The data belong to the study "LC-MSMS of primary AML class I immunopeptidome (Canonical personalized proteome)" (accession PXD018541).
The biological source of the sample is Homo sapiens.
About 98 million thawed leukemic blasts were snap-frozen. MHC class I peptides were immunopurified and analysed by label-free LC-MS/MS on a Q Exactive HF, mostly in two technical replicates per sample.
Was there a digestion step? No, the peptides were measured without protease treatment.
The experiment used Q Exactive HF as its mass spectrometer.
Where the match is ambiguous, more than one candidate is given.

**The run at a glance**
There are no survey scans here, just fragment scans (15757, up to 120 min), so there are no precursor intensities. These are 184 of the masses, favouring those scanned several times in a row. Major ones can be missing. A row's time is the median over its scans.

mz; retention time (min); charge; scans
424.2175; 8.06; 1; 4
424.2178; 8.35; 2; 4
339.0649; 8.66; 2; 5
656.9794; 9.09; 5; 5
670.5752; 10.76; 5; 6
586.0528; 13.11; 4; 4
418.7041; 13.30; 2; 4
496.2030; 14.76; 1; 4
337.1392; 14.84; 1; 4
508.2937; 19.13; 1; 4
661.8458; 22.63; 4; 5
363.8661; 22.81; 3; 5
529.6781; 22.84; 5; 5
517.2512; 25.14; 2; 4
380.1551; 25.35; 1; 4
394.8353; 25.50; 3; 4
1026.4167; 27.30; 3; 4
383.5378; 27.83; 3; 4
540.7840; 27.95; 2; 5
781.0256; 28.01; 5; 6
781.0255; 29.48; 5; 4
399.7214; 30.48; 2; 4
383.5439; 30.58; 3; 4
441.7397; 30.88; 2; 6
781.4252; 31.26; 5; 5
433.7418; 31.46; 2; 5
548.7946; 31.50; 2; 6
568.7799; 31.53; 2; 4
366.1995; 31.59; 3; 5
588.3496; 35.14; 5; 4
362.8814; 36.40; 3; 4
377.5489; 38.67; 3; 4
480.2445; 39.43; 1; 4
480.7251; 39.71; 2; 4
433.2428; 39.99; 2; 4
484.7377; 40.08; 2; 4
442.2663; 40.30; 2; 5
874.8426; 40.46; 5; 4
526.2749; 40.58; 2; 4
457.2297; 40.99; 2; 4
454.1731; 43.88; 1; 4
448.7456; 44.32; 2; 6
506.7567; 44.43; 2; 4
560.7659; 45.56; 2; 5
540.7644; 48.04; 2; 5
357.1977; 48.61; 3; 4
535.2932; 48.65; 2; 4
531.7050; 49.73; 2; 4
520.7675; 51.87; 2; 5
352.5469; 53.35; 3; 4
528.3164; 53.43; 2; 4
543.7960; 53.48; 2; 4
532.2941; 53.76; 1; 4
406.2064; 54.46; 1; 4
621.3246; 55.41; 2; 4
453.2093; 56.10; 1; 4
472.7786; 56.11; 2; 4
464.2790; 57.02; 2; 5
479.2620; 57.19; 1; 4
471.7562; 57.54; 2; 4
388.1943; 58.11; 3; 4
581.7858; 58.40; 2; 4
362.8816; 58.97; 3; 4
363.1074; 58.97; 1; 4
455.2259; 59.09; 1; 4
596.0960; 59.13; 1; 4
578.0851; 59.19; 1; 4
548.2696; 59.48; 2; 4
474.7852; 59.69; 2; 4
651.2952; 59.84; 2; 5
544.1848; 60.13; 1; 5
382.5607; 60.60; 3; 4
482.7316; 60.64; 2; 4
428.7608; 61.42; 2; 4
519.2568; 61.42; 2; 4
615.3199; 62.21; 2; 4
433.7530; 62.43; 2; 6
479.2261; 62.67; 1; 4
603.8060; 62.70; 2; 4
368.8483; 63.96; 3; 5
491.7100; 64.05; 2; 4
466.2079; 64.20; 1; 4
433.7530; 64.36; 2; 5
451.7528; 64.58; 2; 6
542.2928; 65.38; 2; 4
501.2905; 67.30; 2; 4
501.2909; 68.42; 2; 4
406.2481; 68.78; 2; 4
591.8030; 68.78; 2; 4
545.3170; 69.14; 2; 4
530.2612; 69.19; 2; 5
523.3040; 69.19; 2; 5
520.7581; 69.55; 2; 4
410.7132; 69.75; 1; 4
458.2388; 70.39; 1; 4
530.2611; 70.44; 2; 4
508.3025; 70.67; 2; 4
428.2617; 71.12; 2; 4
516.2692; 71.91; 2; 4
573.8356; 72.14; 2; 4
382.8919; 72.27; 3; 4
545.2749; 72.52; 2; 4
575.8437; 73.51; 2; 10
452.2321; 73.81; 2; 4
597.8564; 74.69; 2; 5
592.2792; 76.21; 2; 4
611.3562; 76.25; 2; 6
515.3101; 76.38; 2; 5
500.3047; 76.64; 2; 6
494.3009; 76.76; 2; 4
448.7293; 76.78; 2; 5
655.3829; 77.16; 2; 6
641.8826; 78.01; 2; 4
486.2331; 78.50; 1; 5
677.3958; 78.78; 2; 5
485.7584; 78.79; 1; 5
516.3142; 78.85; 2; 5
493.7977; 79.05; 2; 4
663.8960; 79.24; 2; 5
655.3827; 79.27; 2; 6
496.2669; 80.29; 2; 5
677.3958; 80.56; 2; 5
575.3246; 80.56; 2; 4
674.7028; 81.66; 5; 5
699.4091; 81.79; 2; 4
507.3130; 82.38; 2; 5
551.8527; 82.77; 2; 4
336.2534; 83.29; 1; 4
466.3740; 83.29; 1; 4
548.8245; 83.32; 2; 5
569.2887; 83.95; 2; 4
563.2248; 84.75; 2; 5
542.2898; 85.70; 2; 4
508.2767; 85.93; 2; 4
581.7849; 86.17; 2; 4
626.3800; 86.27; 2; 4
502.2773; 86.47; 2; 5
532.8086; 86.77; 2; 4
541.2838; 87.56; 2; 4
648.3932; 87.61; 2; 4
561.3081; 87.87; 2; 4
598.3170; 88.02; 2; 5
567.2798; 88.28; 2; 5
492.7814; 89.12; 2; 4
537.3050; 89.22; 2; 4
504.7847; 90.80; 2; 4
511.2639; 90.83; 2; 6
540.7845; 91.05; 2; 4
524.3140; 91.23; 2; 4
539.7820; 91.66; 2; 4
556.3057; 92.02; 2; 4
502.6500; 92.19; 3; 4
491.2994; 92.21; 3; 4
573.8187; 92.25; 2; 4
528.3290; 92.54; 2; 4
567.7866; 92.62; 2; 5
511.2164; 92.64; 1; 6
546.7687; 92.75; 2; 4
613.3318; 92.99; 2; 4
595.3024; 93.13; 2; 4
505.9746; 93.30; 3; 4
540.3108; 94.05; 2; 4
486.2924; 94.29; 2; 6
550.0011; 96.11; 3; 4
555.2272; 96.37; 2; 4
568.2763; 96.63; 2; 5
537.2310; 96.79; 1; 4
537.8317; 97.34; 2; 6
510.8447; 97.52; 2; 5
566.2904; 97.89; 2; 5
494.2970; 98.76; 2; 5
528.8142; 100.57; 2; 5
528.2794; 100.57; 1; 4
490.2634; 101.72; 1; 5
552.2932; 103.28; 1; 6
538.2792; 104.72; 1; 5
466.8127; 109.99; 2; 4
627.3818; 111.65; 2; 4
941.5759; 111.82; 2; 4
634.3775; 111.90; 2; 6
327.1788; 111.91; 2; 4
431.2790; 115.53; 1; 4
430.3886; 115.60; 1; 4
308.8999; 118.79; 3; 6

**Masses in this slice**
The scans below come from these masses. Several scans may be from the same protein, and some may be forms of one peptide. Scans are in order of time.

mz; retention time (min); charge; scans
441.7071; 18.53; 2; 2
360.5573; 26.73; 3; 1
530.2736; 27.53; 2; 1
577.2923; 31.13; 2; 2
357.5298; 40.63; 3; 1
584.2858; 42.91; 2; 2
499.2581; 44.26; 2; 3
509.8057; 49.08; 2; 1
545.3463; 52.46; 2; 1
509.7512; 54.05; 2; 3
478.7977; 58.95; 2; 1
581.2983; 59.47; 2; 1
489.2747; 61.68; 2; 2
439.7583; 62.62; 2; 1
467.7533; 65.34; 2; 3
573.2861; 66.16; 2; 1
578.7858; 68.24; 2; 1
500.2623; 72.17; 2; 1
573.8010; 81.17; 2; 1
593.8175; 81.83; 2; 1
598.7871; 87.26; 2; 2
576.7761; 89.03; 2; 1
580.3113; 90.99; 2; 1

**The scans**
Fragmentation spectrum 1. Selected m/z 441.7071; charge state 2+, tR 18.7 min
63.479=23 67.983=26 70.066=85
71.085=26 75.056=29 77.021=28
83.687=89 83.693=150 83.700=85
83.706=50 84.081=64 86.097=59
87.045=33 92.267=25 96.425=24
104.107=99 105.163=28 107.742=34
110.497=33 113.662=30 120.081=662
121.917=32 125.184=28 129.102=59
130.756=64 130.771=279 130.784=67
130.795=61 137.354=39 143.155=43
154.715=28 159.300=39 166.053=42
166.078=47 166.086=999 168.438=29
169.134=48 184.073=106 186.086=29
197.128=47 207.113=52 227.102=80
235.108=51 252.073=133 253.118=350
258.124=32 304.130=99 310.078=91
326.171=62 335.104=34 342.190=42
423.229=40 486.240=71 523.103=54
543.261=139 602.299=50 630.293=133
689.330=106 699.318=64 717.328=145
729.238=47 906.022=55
Assignment: GQRGSGSSF
Chance of being right: 99%
Labelled peaks: y1 at 166.086, y2 at 253.118, b2 at 186.086, b3 at 342.190, b5 at 486.240, b6 at 543.261, b7 at 630.293, b8 at 717.328, y2-H2O at 235.108, b8-H2O at 699.318, a7 at 602.299, a8 at 689.330, immonium F at 120.081

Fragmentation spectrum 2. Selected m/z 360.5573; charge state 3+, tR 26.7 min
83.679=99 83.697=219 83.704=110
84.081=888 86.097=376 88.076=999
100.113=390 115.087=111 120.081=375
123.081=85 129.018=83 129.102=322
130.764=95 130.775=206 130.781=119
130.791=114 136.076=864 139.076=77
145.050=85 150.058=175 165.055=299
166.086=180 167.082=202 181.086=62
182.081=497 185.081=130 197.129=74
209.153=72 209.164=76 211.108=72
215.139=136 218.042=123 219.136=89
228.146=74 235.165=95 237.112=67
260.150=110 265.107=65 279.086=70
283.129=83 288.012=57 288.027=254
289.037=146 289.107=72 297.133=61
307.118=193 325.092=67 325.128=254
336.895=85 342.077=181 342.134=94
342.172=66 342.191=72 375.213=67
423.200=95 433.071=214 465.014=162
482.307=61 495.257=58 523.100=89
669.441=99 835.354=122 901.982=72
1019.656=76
Assignment: KLARSLKTY
Chance of being right: 90%
Labelled peaks: y1 at 182.081, y2 at 283.129, b4²⁺ at 235.165, b6 at 669.441, y6-H2O²⁺ at 375.213, immonium K-NH3 at 84.081, immonium L/I at 86.097, immonium Y at 136.076

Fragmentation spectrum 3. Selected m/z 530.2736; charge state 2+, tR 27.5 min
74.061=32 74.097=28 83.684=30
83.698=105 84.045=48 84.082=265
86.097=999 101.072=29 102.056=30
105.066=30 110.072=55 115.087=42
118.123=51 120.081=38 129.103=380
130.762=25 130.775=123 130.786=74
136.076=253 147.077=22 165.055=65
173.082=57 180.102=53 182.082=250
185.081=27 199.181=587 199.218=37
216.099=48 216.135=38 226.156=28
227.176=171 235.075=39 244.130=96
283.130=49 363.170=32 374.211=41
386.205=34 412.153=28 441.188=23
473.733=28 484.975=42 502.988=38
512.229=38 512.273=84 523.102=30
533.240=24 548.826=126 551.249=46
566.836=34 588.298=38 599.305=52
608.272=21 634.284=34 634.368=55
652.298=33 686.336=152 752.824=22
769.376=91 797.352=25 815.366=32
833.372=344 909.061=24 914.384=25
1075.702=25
Assignment: IIM(ox)SKSTTY
Chance of being right: 98%
Labelled peaks: y1 at 182.082, y2 at 283.130, y5 at 599.305, y6 at 686.336, y7 at 833.372, y8²⁺ at 473.733, b2 at 227.176, b3 at 374.211, y7-CH4SO at 769.376, y7-H2O at 815.366, a2 at 199.181, SK internal at 216.135, M(ox)S internal at 235.075, M(ox)SK internal at 363.170, immonium T at 74.061, immonium K-NH3 at 84.082, immonium L/I at 86.097, immonium Y at 136.076

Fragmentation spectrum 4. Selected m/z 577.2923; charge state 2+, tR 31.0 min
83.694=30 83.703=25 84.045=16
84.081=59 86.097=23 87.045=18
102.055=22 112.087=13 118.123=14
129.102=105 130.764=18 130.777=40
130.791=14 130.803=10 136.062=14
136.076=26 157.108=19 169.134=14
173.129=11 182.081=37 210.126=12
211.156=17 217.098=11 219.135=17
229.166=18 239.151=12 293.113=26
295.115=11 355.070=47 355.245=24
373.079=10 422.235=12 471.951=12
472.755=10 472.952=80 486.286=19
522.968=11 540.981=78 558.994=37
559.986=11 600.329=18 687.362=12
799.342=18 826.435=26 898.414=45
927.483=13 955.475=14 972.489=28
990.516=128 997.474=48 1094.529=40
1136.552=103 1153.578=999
Assignment: RVVMNSREY
Chance of being right: 90%
Labelled peaks: y1 at 182.081, y6 at 799.342, y7 at 898.414, y8 at 997.474, b3 at 355.245, b4 at 486.286, b5 at 600.329, b6 at 687.362, b7²⁺ at 422.235, y2-H2O at 293.113, b2-NH3 at 239.151, b7-NH3 at 826.435, b8-NH3 at 955.475, precursor at 1153.578, immonium E-H2O at 84.045, immonium E at 102.055, immonium R-NH3 at 112.087, immonium Y at 136.076

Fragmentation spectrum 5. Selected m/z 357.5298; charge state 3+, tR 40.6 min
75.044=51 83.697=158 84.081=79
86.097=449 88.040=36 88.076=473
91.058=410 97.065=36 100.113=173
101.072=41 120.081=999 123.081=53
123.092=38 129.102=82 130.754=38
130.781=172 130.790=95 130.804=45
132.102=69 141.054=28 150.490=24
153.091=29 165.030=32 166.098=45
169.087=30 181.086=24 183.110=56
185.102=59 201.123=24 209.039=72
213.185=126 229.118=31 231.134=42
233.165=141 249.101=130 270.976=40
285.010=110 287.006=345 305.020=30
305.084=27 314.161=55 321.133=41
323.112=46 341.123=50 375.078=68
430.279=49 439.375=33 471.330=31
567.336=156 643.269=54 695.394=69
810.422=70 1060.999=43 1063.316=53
Assignment: FIDQHRAAL
Chance of being right: 99%
Labelled peaks: y1 at 132.102, y4 at 430.279, y5 at 567.336, y6 at 695.394, y7 at 810.422, a2 at 233.165, immonium L/I at 86.097, immonium D at 88.040, immonium Q at 101.072, immonium F at 120.081

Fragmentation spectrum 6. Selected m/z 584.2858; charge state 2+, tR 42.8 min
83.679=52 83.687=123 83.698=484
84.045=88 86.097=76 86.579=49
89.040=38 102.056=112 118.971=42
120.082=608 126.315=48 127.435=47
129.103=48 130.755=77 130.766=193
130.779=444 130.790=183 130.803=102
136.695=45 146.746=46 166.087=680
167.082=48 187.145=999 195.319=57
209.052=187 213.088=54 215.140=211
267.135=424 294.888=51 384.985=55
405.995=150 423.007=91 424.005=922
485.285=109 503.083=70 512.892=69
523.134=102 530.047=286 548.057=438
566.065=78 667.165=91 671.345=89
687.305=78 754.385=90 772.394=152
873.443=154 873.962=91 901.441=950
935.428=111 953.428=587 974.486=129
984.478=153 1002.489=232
Assignment: TLNREGTETF
Chance of being right: 99%
Labelled peaks: y1 at 166.087, y2 at 267.135, y8 at 953.428, b2 at 215.140, b4 at 485.285, b6 at 671.345, b7 at 772.394, b8 at 901.441, b9 at 1002.489, y8-H2O at 935.428, b7-H2O at 754.385, b9-H2O at 984.478, a2 at 187.145, a8 at 873.443, immonium E-H2O at 84.045, immonium L/I at 86.097, immonium E at 102.056, immonium F at 120.082

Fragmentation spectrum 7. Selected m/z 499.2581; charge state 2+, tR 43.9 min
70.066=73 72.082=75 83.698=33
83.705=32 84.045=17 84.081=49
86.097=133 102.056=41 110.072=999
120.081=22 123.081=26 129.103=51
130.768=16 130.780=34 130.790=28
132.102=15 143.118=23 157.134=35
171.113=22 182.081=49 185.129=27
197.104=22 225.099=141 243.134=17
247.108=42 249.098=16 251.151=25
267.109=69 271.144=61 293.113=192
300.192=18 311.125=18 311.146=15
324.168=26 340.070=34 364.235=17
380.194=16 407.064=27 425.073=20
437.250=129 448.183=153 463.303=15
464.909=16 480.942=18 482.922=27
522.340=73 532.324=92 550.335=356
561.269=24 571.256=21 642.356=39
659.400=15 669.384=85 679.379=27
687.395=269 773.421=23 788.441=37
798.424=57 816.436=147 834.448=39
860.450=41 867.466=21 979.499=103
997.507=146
Assignment: HSVLIHEY
Chance of being right: 99%
Labelled peaks: y1 at 182.081, y2 at 311.125, y3 at 448.183, y4 at 561.269, y6 at 773.421, y7 at 860.450, b2 at 225.099, b3 at 324.168, b4 at 437.250, b5 at 550.335, b6 at 687.395, b7 at 816.436, y2-H2O at 293.113, b5-H2O at 532.324, b6-H2O at 669.384, b7-H2O at 798.424, a2 at 197.104, a5 at 522.340, a6 at 659.400, a7 at 788.441, precursor at 997.507, HE-H2O internal at 249.098, IH internal at 251.151, HE internal at 267.109, SVL internal at 300.192, LIH internal at 364.235, IHE internal at 380.194, VLIH internal at 463.303, immonium V at 72.082, immonium E-H2O at 84.045, immonium L/I at 86.097, immonium E at 102.056, immonium H at 110.072

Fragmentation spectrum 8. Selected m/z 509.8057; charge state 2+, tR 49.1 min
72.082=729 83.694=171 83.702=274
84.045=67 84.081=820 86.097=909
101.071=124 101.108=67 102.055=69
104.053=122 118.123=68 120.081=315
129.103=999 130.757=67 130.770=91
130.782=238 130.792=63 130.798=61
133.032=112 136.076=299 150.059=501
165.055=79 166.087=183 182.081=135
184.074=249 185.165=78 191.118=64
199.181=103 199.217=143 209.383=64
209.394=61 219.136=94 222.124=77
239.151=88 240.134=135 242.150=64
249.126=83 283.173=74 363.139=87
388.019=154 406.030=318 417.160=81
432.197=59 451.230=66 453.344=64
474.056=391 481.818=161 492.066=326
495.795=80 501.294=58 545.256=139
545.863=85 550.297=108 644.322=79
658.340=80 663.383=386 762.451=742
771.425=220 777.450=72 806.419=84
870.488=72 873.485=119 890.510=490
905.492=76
Assignment: KQVIVREF
Chance of being right: 99%
Labelled peaks: y1 at 166.087, y3 at 451.230, y4 at 550.297, y5 at 663.383, y6 at 762.451, y7 at 890.510, y7-NH3 at 873.485, b2-H2O at 239.151, b2-NH3 at 240.134, a1 at 101.108, precursor-NH3²⁺ at 501.294, immonium V at 72.082, immonium E-H2O at 84.045, immonium K-NH3 at 84.081, immonium L/I at 86.097, immonium Q at 101.071, immonium E at 102.055, immonium F at 120.081

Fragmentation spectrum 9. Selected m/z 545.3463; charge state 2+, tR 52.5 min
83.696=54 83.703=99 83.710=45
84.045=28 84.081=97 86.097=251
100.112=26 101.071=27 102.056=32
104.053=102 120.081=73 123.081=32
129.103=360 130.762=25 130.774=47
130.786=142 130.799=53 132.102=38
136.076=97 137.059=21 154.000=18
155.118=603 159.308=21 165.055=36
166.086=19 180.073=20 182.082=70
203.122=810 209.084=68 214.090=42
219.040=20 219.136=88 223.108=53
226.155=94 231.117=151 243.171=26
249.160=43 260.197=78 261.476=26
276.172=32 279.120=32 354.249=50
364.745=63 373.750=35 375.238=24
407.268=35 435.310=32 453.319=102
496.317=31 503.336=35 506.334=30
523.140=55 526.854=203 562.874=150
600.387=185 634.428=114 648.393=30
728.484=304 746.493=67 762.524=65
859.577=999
Assignment: VMPKKVFKI
Chance of being right: 99%
Labelled peaks: y1 at 132.102, y2 at 260.197, y3 at 407.268, y4 at 506.334, y5 at 634.428, y6 at 762.524, y7 at 859.577, b2 at 231.117, y2-NH3 at 243.171, a2 at 203.122, PK internal at 226.155, FK internal at 276.172, PKK internal at 354.249, KVF internal at 375.238, PKKV internal at 453.319, KKVF internal at 503.336, PKKVF internal at 600.387, PKKVFK internal at 728.484, immonium K-NH3 at 84.081, immonium L/I at 86.097, immonium M at 104.053, immonium F at 120.081

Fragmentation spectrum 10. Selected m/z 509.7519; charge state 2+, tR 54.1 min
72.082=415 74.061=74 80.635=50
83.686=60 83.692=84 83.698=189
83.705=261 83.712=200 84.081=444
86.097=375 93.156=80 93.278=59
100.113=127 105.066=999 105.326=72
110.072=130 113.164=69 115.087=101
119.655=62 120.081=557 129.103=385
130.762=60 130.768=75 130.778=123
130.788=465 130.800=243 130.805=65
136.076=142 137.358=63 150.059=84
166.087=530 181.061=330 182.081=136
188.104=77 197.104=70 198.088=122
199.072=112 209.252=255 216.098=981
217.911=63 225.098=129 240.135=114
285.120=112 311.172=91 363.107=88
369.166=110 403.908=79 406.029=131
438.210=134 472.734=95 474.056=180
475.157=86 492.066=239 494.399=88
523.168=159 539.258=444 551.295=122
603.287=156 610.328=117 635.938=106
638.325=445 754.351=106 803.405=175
Assignment: SQSLSHNVF
Chance of being right: 75%
Labelled peaks: y1 at 166.087, y5 at 603.287, y7 at 803.405, b2 at 216.098, b7 at 754.351, b2-H2O at 198.088, b2-NH3 at 199.072, b3-H2O at 285.120, b7-NH3²⁺ at 369.166, a2 at 188.104, SHNV internal at 438.210, immonium V at 72.082, immonium L/I at 86.097, immonium H at 110.072, immonium F at 120.081

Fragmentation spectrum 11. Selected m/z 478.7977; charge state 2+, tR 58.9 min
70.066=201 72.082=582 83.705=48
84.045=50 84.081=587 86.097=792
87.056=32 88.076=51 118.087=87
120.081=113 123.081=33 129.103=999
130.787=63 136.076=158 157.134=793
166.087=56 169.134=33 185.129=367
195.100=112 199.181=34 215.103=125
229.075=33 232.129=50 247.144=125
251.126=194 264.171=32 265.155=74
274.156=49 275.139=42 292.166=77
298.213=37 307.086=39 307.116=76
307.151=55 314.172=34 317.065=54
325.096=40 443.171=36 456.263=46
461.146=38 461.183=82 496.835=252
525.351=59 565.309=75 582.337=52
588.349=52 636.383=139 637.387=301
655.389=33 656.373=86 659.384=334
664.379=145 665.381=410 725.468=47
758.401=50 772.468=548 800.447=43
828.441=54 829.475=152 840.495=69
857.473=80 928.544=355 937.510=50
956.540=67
Assignment: ALIARVTNV
Chance of being right: 99%
Labelled peaks: y1 at 118.087, y2 at 232.129, y5 at 588.349, y6 at 659.384, y7 at 772.468, b2 at 185.129, b3 at 298.213, b5 at 525.351, b7 at 725.468, y2-NH3 at 215.103, a2 at 157.134, immonium V at 72.082, immonium L/I at 86.097, immonium N at 87.056

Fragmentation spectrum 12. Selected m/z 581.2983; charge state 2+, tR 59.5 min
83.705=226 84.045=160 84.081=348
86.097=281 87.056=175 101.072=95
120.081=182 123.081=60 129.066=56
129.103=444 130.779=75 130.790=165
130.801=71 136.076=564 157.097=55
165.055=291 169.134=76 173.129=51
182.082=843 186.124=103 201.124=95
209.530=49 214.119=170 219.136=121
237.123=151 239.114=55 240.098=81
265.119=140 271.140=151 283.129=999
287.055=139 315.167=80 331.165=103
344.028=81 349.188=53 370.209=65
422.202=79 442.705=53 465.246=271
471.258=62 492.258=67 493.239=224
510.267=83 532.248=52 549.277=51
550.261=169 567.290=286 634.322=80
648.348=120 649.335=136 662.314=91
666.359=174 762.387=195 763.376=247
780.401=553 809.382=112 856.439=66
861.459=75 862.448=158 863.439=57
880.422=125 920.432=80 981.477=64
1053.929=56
Assignment: QQGPVGVNVTY
Chance of being right: 99%
Labelled peaks: y1 at 182.082, y2 at 283.129, b5 at 510.267, b6 at 567.290, b7 at 666.359, b8 at 780.401, y2-H2O at 265.119, y6-H2O at 634.322, b2-H2O at 239.114, b2-NH3 at 240.098, b5-H2O at 492.258, b5-NH3 at 493.239, b6-H2O at 549.277, b6-NH3 at 550.261, b7-H2O at 648.348, b7-NH3 at 649.335, b8-H2O at 762.387, b8-NH3 at 763.376, b9-H2O at 861.459, b9-NH3 at 862.448, a1 at 101.072, VG-CO internal at 129.103, VG internal at 157.097, VT-CO internal at 173.129, VN-CO internal at 186.124, VT internal at 201.124, VN internal at 214.119, GVN internal at 271.140, NVT internal at 315.167, VGVN internal at 370.209, immonium Q-NH3 at 84.045, immonium N at 87.056, immonium Y at 136.076

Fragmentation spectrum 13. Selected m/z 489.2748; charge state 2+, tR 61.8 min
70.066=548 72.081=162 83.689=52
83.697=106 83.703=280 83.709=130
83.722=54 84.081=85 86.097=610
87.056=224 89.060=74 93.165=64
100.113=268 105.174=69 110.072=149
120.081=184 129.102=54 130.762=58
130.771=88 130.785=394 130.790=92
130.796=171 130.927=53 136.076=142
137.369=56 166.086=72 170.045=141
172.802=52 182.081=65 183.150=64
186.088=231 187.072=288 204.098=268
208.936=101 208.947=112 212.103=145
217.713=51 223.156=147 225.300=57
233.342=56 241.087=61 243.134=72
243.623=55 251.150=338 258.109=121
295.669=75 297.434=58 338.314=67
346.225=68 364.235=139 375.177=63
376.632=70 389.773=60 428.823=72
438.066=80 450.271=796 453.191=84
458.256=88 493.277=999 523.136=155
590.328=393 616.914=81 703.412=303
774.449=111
Assignment: HLIEPLANA
Chance of being right: 99%
Labelled peaks: y2 at 204.098, b2 at 251.150, b3 at 364.235, b4 at 493.277, b5 at 590.328, b5²⁺ at 295.669, b6 at 703.412, b7 at 774.449, y2-H2O at 186.088, y2-NH3 at 187.072, y3-NH3 at 258.109, b3-H2O at 346.225, a2 at 223.156, IE internal at 243.134, immonium P at 70.066, immonium L/I at 86.097, immonium N at 87.056, immonium H at 110.072

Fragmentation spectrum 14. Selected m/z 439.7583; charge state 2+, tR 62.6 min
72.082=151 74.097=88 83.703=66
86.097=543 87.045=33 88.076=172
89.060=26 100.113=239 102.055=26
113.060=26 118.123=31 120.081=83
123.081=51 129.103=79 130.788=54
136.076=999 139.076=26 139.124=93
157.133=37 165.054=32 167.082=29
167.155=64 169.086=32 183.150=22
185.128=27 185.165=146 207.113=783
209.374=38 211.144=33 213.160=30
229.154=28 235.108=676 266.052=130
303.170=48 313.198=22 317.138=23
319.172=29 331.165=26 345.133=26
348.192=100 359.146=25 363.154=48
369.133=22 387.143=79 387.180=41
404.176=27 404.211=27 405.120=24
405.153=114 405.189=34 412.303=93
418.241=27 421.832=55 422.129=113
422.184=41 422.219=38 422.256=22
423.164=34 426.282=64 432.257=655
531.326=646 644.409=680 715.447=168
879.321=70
Assignment: YALVGRSL
Chance of being right: 98%
Labelled peaks: y4 at 432.257, y5 at 531.326, y6 at 644.409, y7 at 715.447, b2 at 235.108, b3 at 348.192, a2 at 207.113, AL-CO internal at 157.133, AL internal at 185.128, LV-CO internal at 185.165, LV internal at 213.160, VGR internal at 313.198, LVGR internal at 426.282, immonium V at 72.082, immonium L/I at 86.097, immonium Y at 136.076

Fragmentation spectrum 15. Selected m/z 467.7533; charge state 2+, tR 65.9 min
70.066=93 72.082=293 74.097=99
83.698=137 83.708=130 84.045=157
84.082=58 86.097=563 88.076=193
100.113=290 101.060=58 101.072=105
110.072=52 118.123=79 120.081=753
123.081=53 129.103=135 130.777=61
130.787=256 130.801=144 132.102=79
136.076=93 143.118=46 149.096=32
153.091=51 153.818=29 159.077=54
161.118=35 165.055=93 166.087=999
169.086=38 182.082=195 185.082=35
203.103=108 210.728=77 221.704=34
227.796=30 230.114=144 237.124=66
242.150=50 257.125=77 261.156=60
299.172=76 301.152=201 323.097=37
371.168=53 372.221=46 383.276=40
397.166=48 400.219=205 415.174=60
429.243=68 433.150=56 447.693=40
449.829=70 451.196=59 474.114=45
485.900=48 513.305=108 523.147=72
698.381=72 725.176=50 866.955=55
Assignment: TQAVIQGAF
Chance of being right: 99%
Labelled peaks: y1 at 166.087, y2 at 237.124, b2 at 230.114, b3 at 301.152, b4 at 400.219, b5 at 513.305, b7 at 698.381, IQ internal at 242.150, QGA internal at 257.125, QAV internal at 299.172, immonium V at 72.082, immonium Q-NH3 at 84.045, immonium L/I at 86.097, immonium Q at 101.072, immonium F at 120.081

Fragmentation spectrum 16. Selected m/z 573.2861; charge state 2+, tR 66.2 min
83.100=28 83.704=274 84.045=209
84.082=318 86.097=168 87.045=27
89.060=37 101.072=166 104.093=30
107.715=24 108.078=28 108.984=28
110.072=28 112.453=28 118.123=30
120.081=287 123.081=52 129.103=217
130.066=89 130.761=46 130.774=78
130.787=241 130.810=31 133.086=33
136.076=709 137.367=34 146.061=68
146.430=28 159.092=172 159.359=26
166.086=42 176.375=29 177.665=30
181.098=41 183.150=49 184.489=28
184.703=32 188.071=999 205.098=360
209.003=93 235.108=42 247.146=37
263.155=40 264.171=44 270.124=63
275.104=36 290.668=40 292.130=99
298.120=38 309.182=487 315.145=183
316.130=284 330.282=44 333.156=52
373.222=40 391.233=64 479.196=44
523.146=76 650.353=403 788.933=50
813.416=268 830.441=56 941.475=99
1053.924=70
Assignment: KYVTSAYQW
Chance of being right: 99%
Labelled peaks: y1 at 205.098, y2 at 333.156, b3 at 391.233, b6 at 650.353, b7 at 813.416, b8 at 941.475, y2-H2O at 315.145, y2-NH3 at 316.130, y3-NH3 at 479.196, b3-H2O at 373.222, a2 at 264.171, immonium Q-NH3 at 84.045, immonium K-NH3 at 84.082, immonium Q at 101.072, immonium Y at 136.076, immonium W at 159.092

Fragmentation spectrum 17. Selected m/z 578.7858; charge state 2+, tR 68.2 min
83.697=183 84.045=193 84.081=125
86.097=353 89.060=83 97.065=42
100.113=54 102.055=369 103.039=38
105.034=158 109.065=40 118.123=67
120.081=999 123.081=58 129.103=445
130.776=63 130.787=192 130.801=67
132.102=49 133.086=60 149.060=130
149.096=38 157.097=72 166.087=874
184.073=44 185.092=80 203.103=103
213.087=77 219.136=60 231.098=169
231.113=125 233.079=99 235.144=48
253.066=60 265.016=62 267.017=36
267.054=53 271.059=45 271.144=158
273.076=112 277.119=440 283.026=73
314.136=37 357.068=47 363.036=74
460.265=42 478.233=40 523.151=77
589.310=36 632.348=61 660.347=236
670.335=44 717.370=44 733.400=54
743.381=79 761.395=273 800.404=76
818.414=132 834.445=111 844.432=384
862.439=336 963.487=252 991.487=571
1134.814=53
Assignment: GVFREATTEF
Chance of being right: 99%
Labelled peaks: y1 at 166.087, b2 at 157.097, b4 at 460.265, b5 at 589.310, b6 at 660.347, b7 at 761.395, b8 at 862.439, b9 at 991.487, y2-H2O at 277.119, b7-H2O at 743.381, b8-H2O at 844.432, a2 at 129.103, a6 at 632.348, a7 at 733.400, a8 at 834.445, a9 at 963.487, TT-H2O internal at 185.092, TT internal at 203.103, TE-H2O internal at 213.087, TE internal at 231.098, immonium E-H2O at 84.045, immonium E at 102.055, immonium F at 120.081

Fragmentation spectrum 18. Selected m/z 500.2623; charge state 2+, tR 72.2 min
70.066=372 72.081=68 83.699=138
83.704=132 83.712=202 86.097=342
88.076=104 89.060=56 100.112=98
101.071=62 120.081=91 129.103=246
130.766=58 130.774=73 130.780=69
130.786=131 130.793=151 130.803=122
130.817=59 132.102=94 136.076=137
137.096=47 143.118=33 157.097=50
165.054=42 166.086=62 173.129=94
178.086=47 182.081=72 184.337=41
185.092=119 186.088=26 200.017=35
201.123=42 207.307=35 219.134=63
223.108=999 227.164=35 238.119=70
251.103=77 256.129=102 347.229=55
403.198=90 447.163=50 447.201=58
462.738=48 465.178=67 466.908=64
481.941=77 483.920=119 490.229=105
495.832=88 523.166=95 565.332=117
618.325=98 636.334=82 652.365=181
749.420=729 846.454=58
Assignment: SYPSAFSKL
Chance of being right: 95%
Labelled peaks: y1 at 132.102, y3 at 347.229, y5 at 565.332, y6 at 652.365, y7 at 749.420, b2 at 251.103, a2 at 223.108, PS-CO internal at 157.097, PS internal at 185.092, PSA-H2O internal at 238.119, PSA internal at 256.129, PSAF internal at 403.198, PSAFS internal at 490.229, PSAFSK internal at 618.325, immonium P at 70.066, immonium L/I at 86.097, immonium F at 120.081, immonium Y at 136.076

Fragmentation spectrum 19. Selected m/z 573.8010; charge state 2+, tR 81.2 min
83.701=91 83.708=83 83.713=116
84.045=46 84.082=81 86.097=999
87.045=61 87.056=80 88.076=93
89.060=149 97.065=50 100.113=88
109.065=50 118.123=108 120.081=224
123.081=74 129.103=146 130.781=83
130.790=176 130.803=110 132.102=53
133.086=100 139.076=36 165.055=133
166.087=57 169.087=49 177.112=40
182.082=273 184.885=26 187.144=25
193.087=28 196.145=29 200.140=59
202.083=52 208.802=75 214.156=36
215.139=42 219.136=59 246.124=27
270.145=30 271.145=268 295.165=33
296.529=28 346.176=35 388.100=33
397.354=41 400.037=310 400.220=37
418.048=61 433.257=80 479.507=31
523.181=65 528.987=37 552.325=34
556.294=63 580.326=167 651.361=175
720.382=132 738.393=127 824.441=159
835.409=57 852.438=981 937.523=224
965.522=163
Assignment: RYIFASNLY
Chance of being right: 99%
Labelled peaks: y1 at 182.082, y2 at 295.165, b3 at 433.257, b4 at 580.326, b5 at 651.361, b6 at 738.393, b7 at 852.438, b8 at 965.522, b6-H2O at 720.382, b7-NH3 at 835.409, a7 at 824.441, a8 at 937.523, SN internal at 202.083, immonium L/I at 86.097, immonium N at 87.056, immonium F at 120.081

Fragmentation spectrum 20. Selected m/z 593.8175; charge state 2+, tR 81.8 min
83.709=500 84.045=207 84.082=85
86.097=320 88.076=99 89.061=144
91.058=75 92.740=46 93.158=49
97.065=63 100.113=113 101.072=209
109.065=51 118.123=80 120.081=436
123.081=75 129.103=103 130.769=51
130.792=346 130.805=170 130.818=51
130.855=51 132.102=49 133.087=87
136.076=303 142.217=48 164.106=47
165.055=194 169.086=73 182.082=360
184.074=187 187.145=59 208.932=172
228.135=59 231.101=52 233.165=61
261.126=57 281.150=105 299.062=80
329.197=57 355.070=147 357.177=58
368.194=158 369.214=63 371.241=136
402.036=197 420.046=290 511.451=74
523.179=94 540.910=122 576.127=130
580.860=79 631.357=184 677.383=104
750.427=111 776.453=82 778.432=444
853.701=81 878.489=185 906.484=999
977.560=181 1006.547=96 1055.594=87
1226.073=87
Assignment: TLRPYFQVY
Chance of being right: 99%
Labelled peaks: y1 at 182.082, y2 at 281.150, b3 at 371.241, b5 at 631.357, b6 at 778.432, b7 at 906.484, a2 at 187.145, a6 at 750.427, a7 at 878.489, immonium Q-NH3 at 84.045, immonium L/I at 86.097, immonium Q at 101.072, immonium F at 120.081, immonium Y at 136.076

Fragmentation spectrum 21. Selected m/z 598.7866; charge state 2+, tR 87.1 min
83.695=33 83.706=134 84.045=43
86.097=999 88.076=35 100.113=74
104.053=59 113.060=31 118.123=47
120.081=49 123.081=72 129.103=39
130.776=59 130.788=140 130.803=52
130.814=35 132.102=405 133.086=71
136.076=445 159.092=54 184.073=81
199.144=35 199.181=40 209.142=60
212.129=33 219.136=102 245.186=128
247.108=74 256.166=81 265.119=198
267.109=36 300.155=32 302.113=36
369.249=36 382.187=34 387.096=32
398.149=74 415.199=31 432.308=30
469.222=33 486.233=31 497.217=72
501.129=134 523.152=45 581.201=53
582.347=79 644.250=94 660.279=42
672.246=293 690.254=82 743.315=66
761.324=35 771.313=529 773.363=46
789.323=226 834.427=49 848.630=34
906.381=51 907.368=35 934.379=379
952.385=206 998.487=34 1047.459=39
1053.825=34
Assignment: EYMEHVYLI
Chance of being right: 99%
Labelled peaks: y1 at 132.102, y2 at 245.186, b5 at 690.254, b6 at 789.323, b7 at 952.385, b5-H2O at 672.246, b6-H2O at 771.313, b7-H2O at 934.379, b8-H2O at 1047.459, a2 at 265.119, a6 at 761.324, EH internal at 267.109, MEH internal at 398.149, MEHV internal at 497.217, immonium E-H2O at 84.045, immonium L/I at 86.097, immonium M at 104.053, immonium Y at 136.076

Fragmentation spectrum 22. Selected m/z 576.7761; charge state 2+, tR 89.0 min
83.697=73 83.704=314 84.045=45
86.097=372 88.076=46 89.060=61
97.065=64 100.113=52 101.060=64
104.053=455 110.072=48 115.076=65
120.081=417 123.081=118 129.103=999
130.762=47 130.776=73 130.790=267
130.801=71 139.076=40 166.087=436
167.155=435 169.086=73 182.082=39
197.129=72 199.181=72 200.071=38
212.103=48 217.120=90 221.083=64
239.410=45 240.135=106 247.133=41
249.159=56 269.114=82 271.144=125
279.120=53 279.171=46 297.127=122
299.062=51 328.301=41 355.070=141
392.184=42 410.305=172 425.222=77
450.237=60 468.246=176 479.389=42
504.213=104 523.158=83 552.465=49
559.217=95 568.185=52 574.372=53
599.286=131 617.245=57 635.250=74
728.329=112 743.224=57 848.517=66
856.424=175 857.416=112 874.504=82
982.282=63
Assignment: (pyro)-QIKDMEKMF
Chance of being right: 99%
Labelled peaks: y1 at 166.087, y2 at 297.127, y3 at 425.222, b4 at 468.246, b5 at 599.286, b6 at 728.329, b7 at 856.424, b4-H2O at 450.237, a1 at 84.045, a2 at 197.129, KDME internal at 504.213, immonium L/I at 86.097, immonium M at 104.053, immonium F at 120.081

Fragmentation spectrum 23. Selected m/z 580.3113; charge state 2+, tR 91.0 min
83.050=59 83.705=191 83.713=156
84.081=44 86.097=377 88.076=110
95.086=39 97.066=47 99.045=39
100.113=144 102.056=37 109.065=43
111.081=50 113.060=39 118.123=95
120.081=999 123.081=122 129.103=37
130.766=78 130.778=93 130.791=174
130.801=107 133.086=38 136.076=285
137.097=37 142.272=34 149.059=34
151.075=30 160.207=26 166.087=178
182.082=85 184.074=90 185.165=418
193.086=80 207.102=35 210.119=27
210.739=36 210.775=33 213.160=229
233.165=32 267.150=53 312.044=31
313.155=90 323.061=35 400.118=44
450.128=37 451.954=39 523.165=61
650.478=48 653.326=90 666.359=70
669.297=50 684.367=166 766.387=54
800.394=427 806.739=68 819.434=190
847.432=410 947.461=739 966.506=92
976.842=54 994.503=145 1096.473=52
Assignment: VLFFERSVY
Chance of being right: 65%
Labelled peaks: y1 at 182.082, y5 at 653.326, y6 at 800.394, y7 at 947.461, b2 at 213.160, a2 at 185.165, immonium L/I at 86.097, immonium E at 102.056, immonium F at 120.081, immonium Y at 136.076

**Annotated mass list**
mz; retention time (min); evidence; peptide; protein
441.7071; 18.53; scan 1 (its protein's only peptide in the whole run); GQRGSGSSF; DNAJB9 (rests on one peptide)
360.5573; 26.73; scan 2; KLARSLKTY; TLN1
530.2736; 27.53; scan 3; IIM(ox)SKSTTY; PDS5B
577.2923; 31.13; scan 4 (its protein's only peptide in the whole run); RVVMNSREY; CLC (rests on one peptide)
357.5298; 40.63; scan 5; FIDQHRAAL; PYCARD
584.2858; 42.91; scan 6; TLNREGTETF; TLN1
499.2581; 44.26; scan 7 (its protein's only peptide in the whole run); HSVLIHEY; EIF3F (rests on one peptide)
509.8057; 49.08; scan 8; KQVIVREF; MARF1
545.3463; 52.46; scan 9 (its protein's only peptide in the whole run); VMPKKVFKI; XYLT1 (rests on one peptide)
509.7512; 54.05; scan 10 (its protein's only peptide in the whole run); SQSLSHNVF (uncertain); MSL2, if the peptide is right (rests on one peptide)
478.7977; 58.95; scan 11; ALIARVTNV; PYCARD
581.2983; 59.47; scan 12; QQGPVGVNVTY; FLNA
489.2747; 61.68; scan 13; HLIEPLANA; TLN1
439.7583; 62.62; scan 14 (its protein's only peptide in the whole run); YALVGRSL; AMIGO3 (rests on one peptide)
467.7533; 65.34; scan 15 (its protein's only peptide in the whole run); TQAVIQGAF; USF1 (rests on one peptide)
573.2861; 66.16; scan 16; KYVTSAYQW; NBAS
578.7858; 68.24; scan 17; GVFREATTEF; FLNA
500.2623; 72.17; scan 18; SYPSAFSKL; MARF1
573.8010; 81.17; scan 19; RYIFASNLY; DCK
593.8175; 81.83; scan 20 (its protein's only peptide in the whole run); TLRPYFQVY; TRIM38 (rests on one peptide)
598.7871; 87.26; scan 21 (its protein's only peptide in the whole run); EYMEHVYLI; OSBPL2 (rests on one peptide)
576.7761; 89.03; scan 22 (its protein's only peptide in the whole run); (pyro)-QIKDMEKMF; EFHD2 (rests on one peptide)
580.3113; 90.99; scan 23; VLFFERSVY (uncertain); DCK, if the peptide is right

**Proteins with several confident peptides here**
- Scans 2, 6 and 13: 3 peptides of Talin-1 (TLN1, Q9Y490). These scans cover residues 300-308, 1711-1719 and 2003-2012 of its 2541 residues.
- Scans 5 and 11: 2 peptides of Apoptosis-associated speck-like protein containing a CARD (PYCARD, Q9ULZ3). These scans cover residues 114-129 of its 195 residues.
- Scans 8 and 18: 2 peptides of Meiosis regulator and mRNA stability factor 1 (MARF1, Q9Y4F3). These scans cover residues 731-739 and 1193-1200 of its 1742 residues.
- Scans 12 and 17: 2 peptides of Filamin-A (FLNA, P21333). These scans cover residues 941-951 and 1269-1278 of its 2647 residues.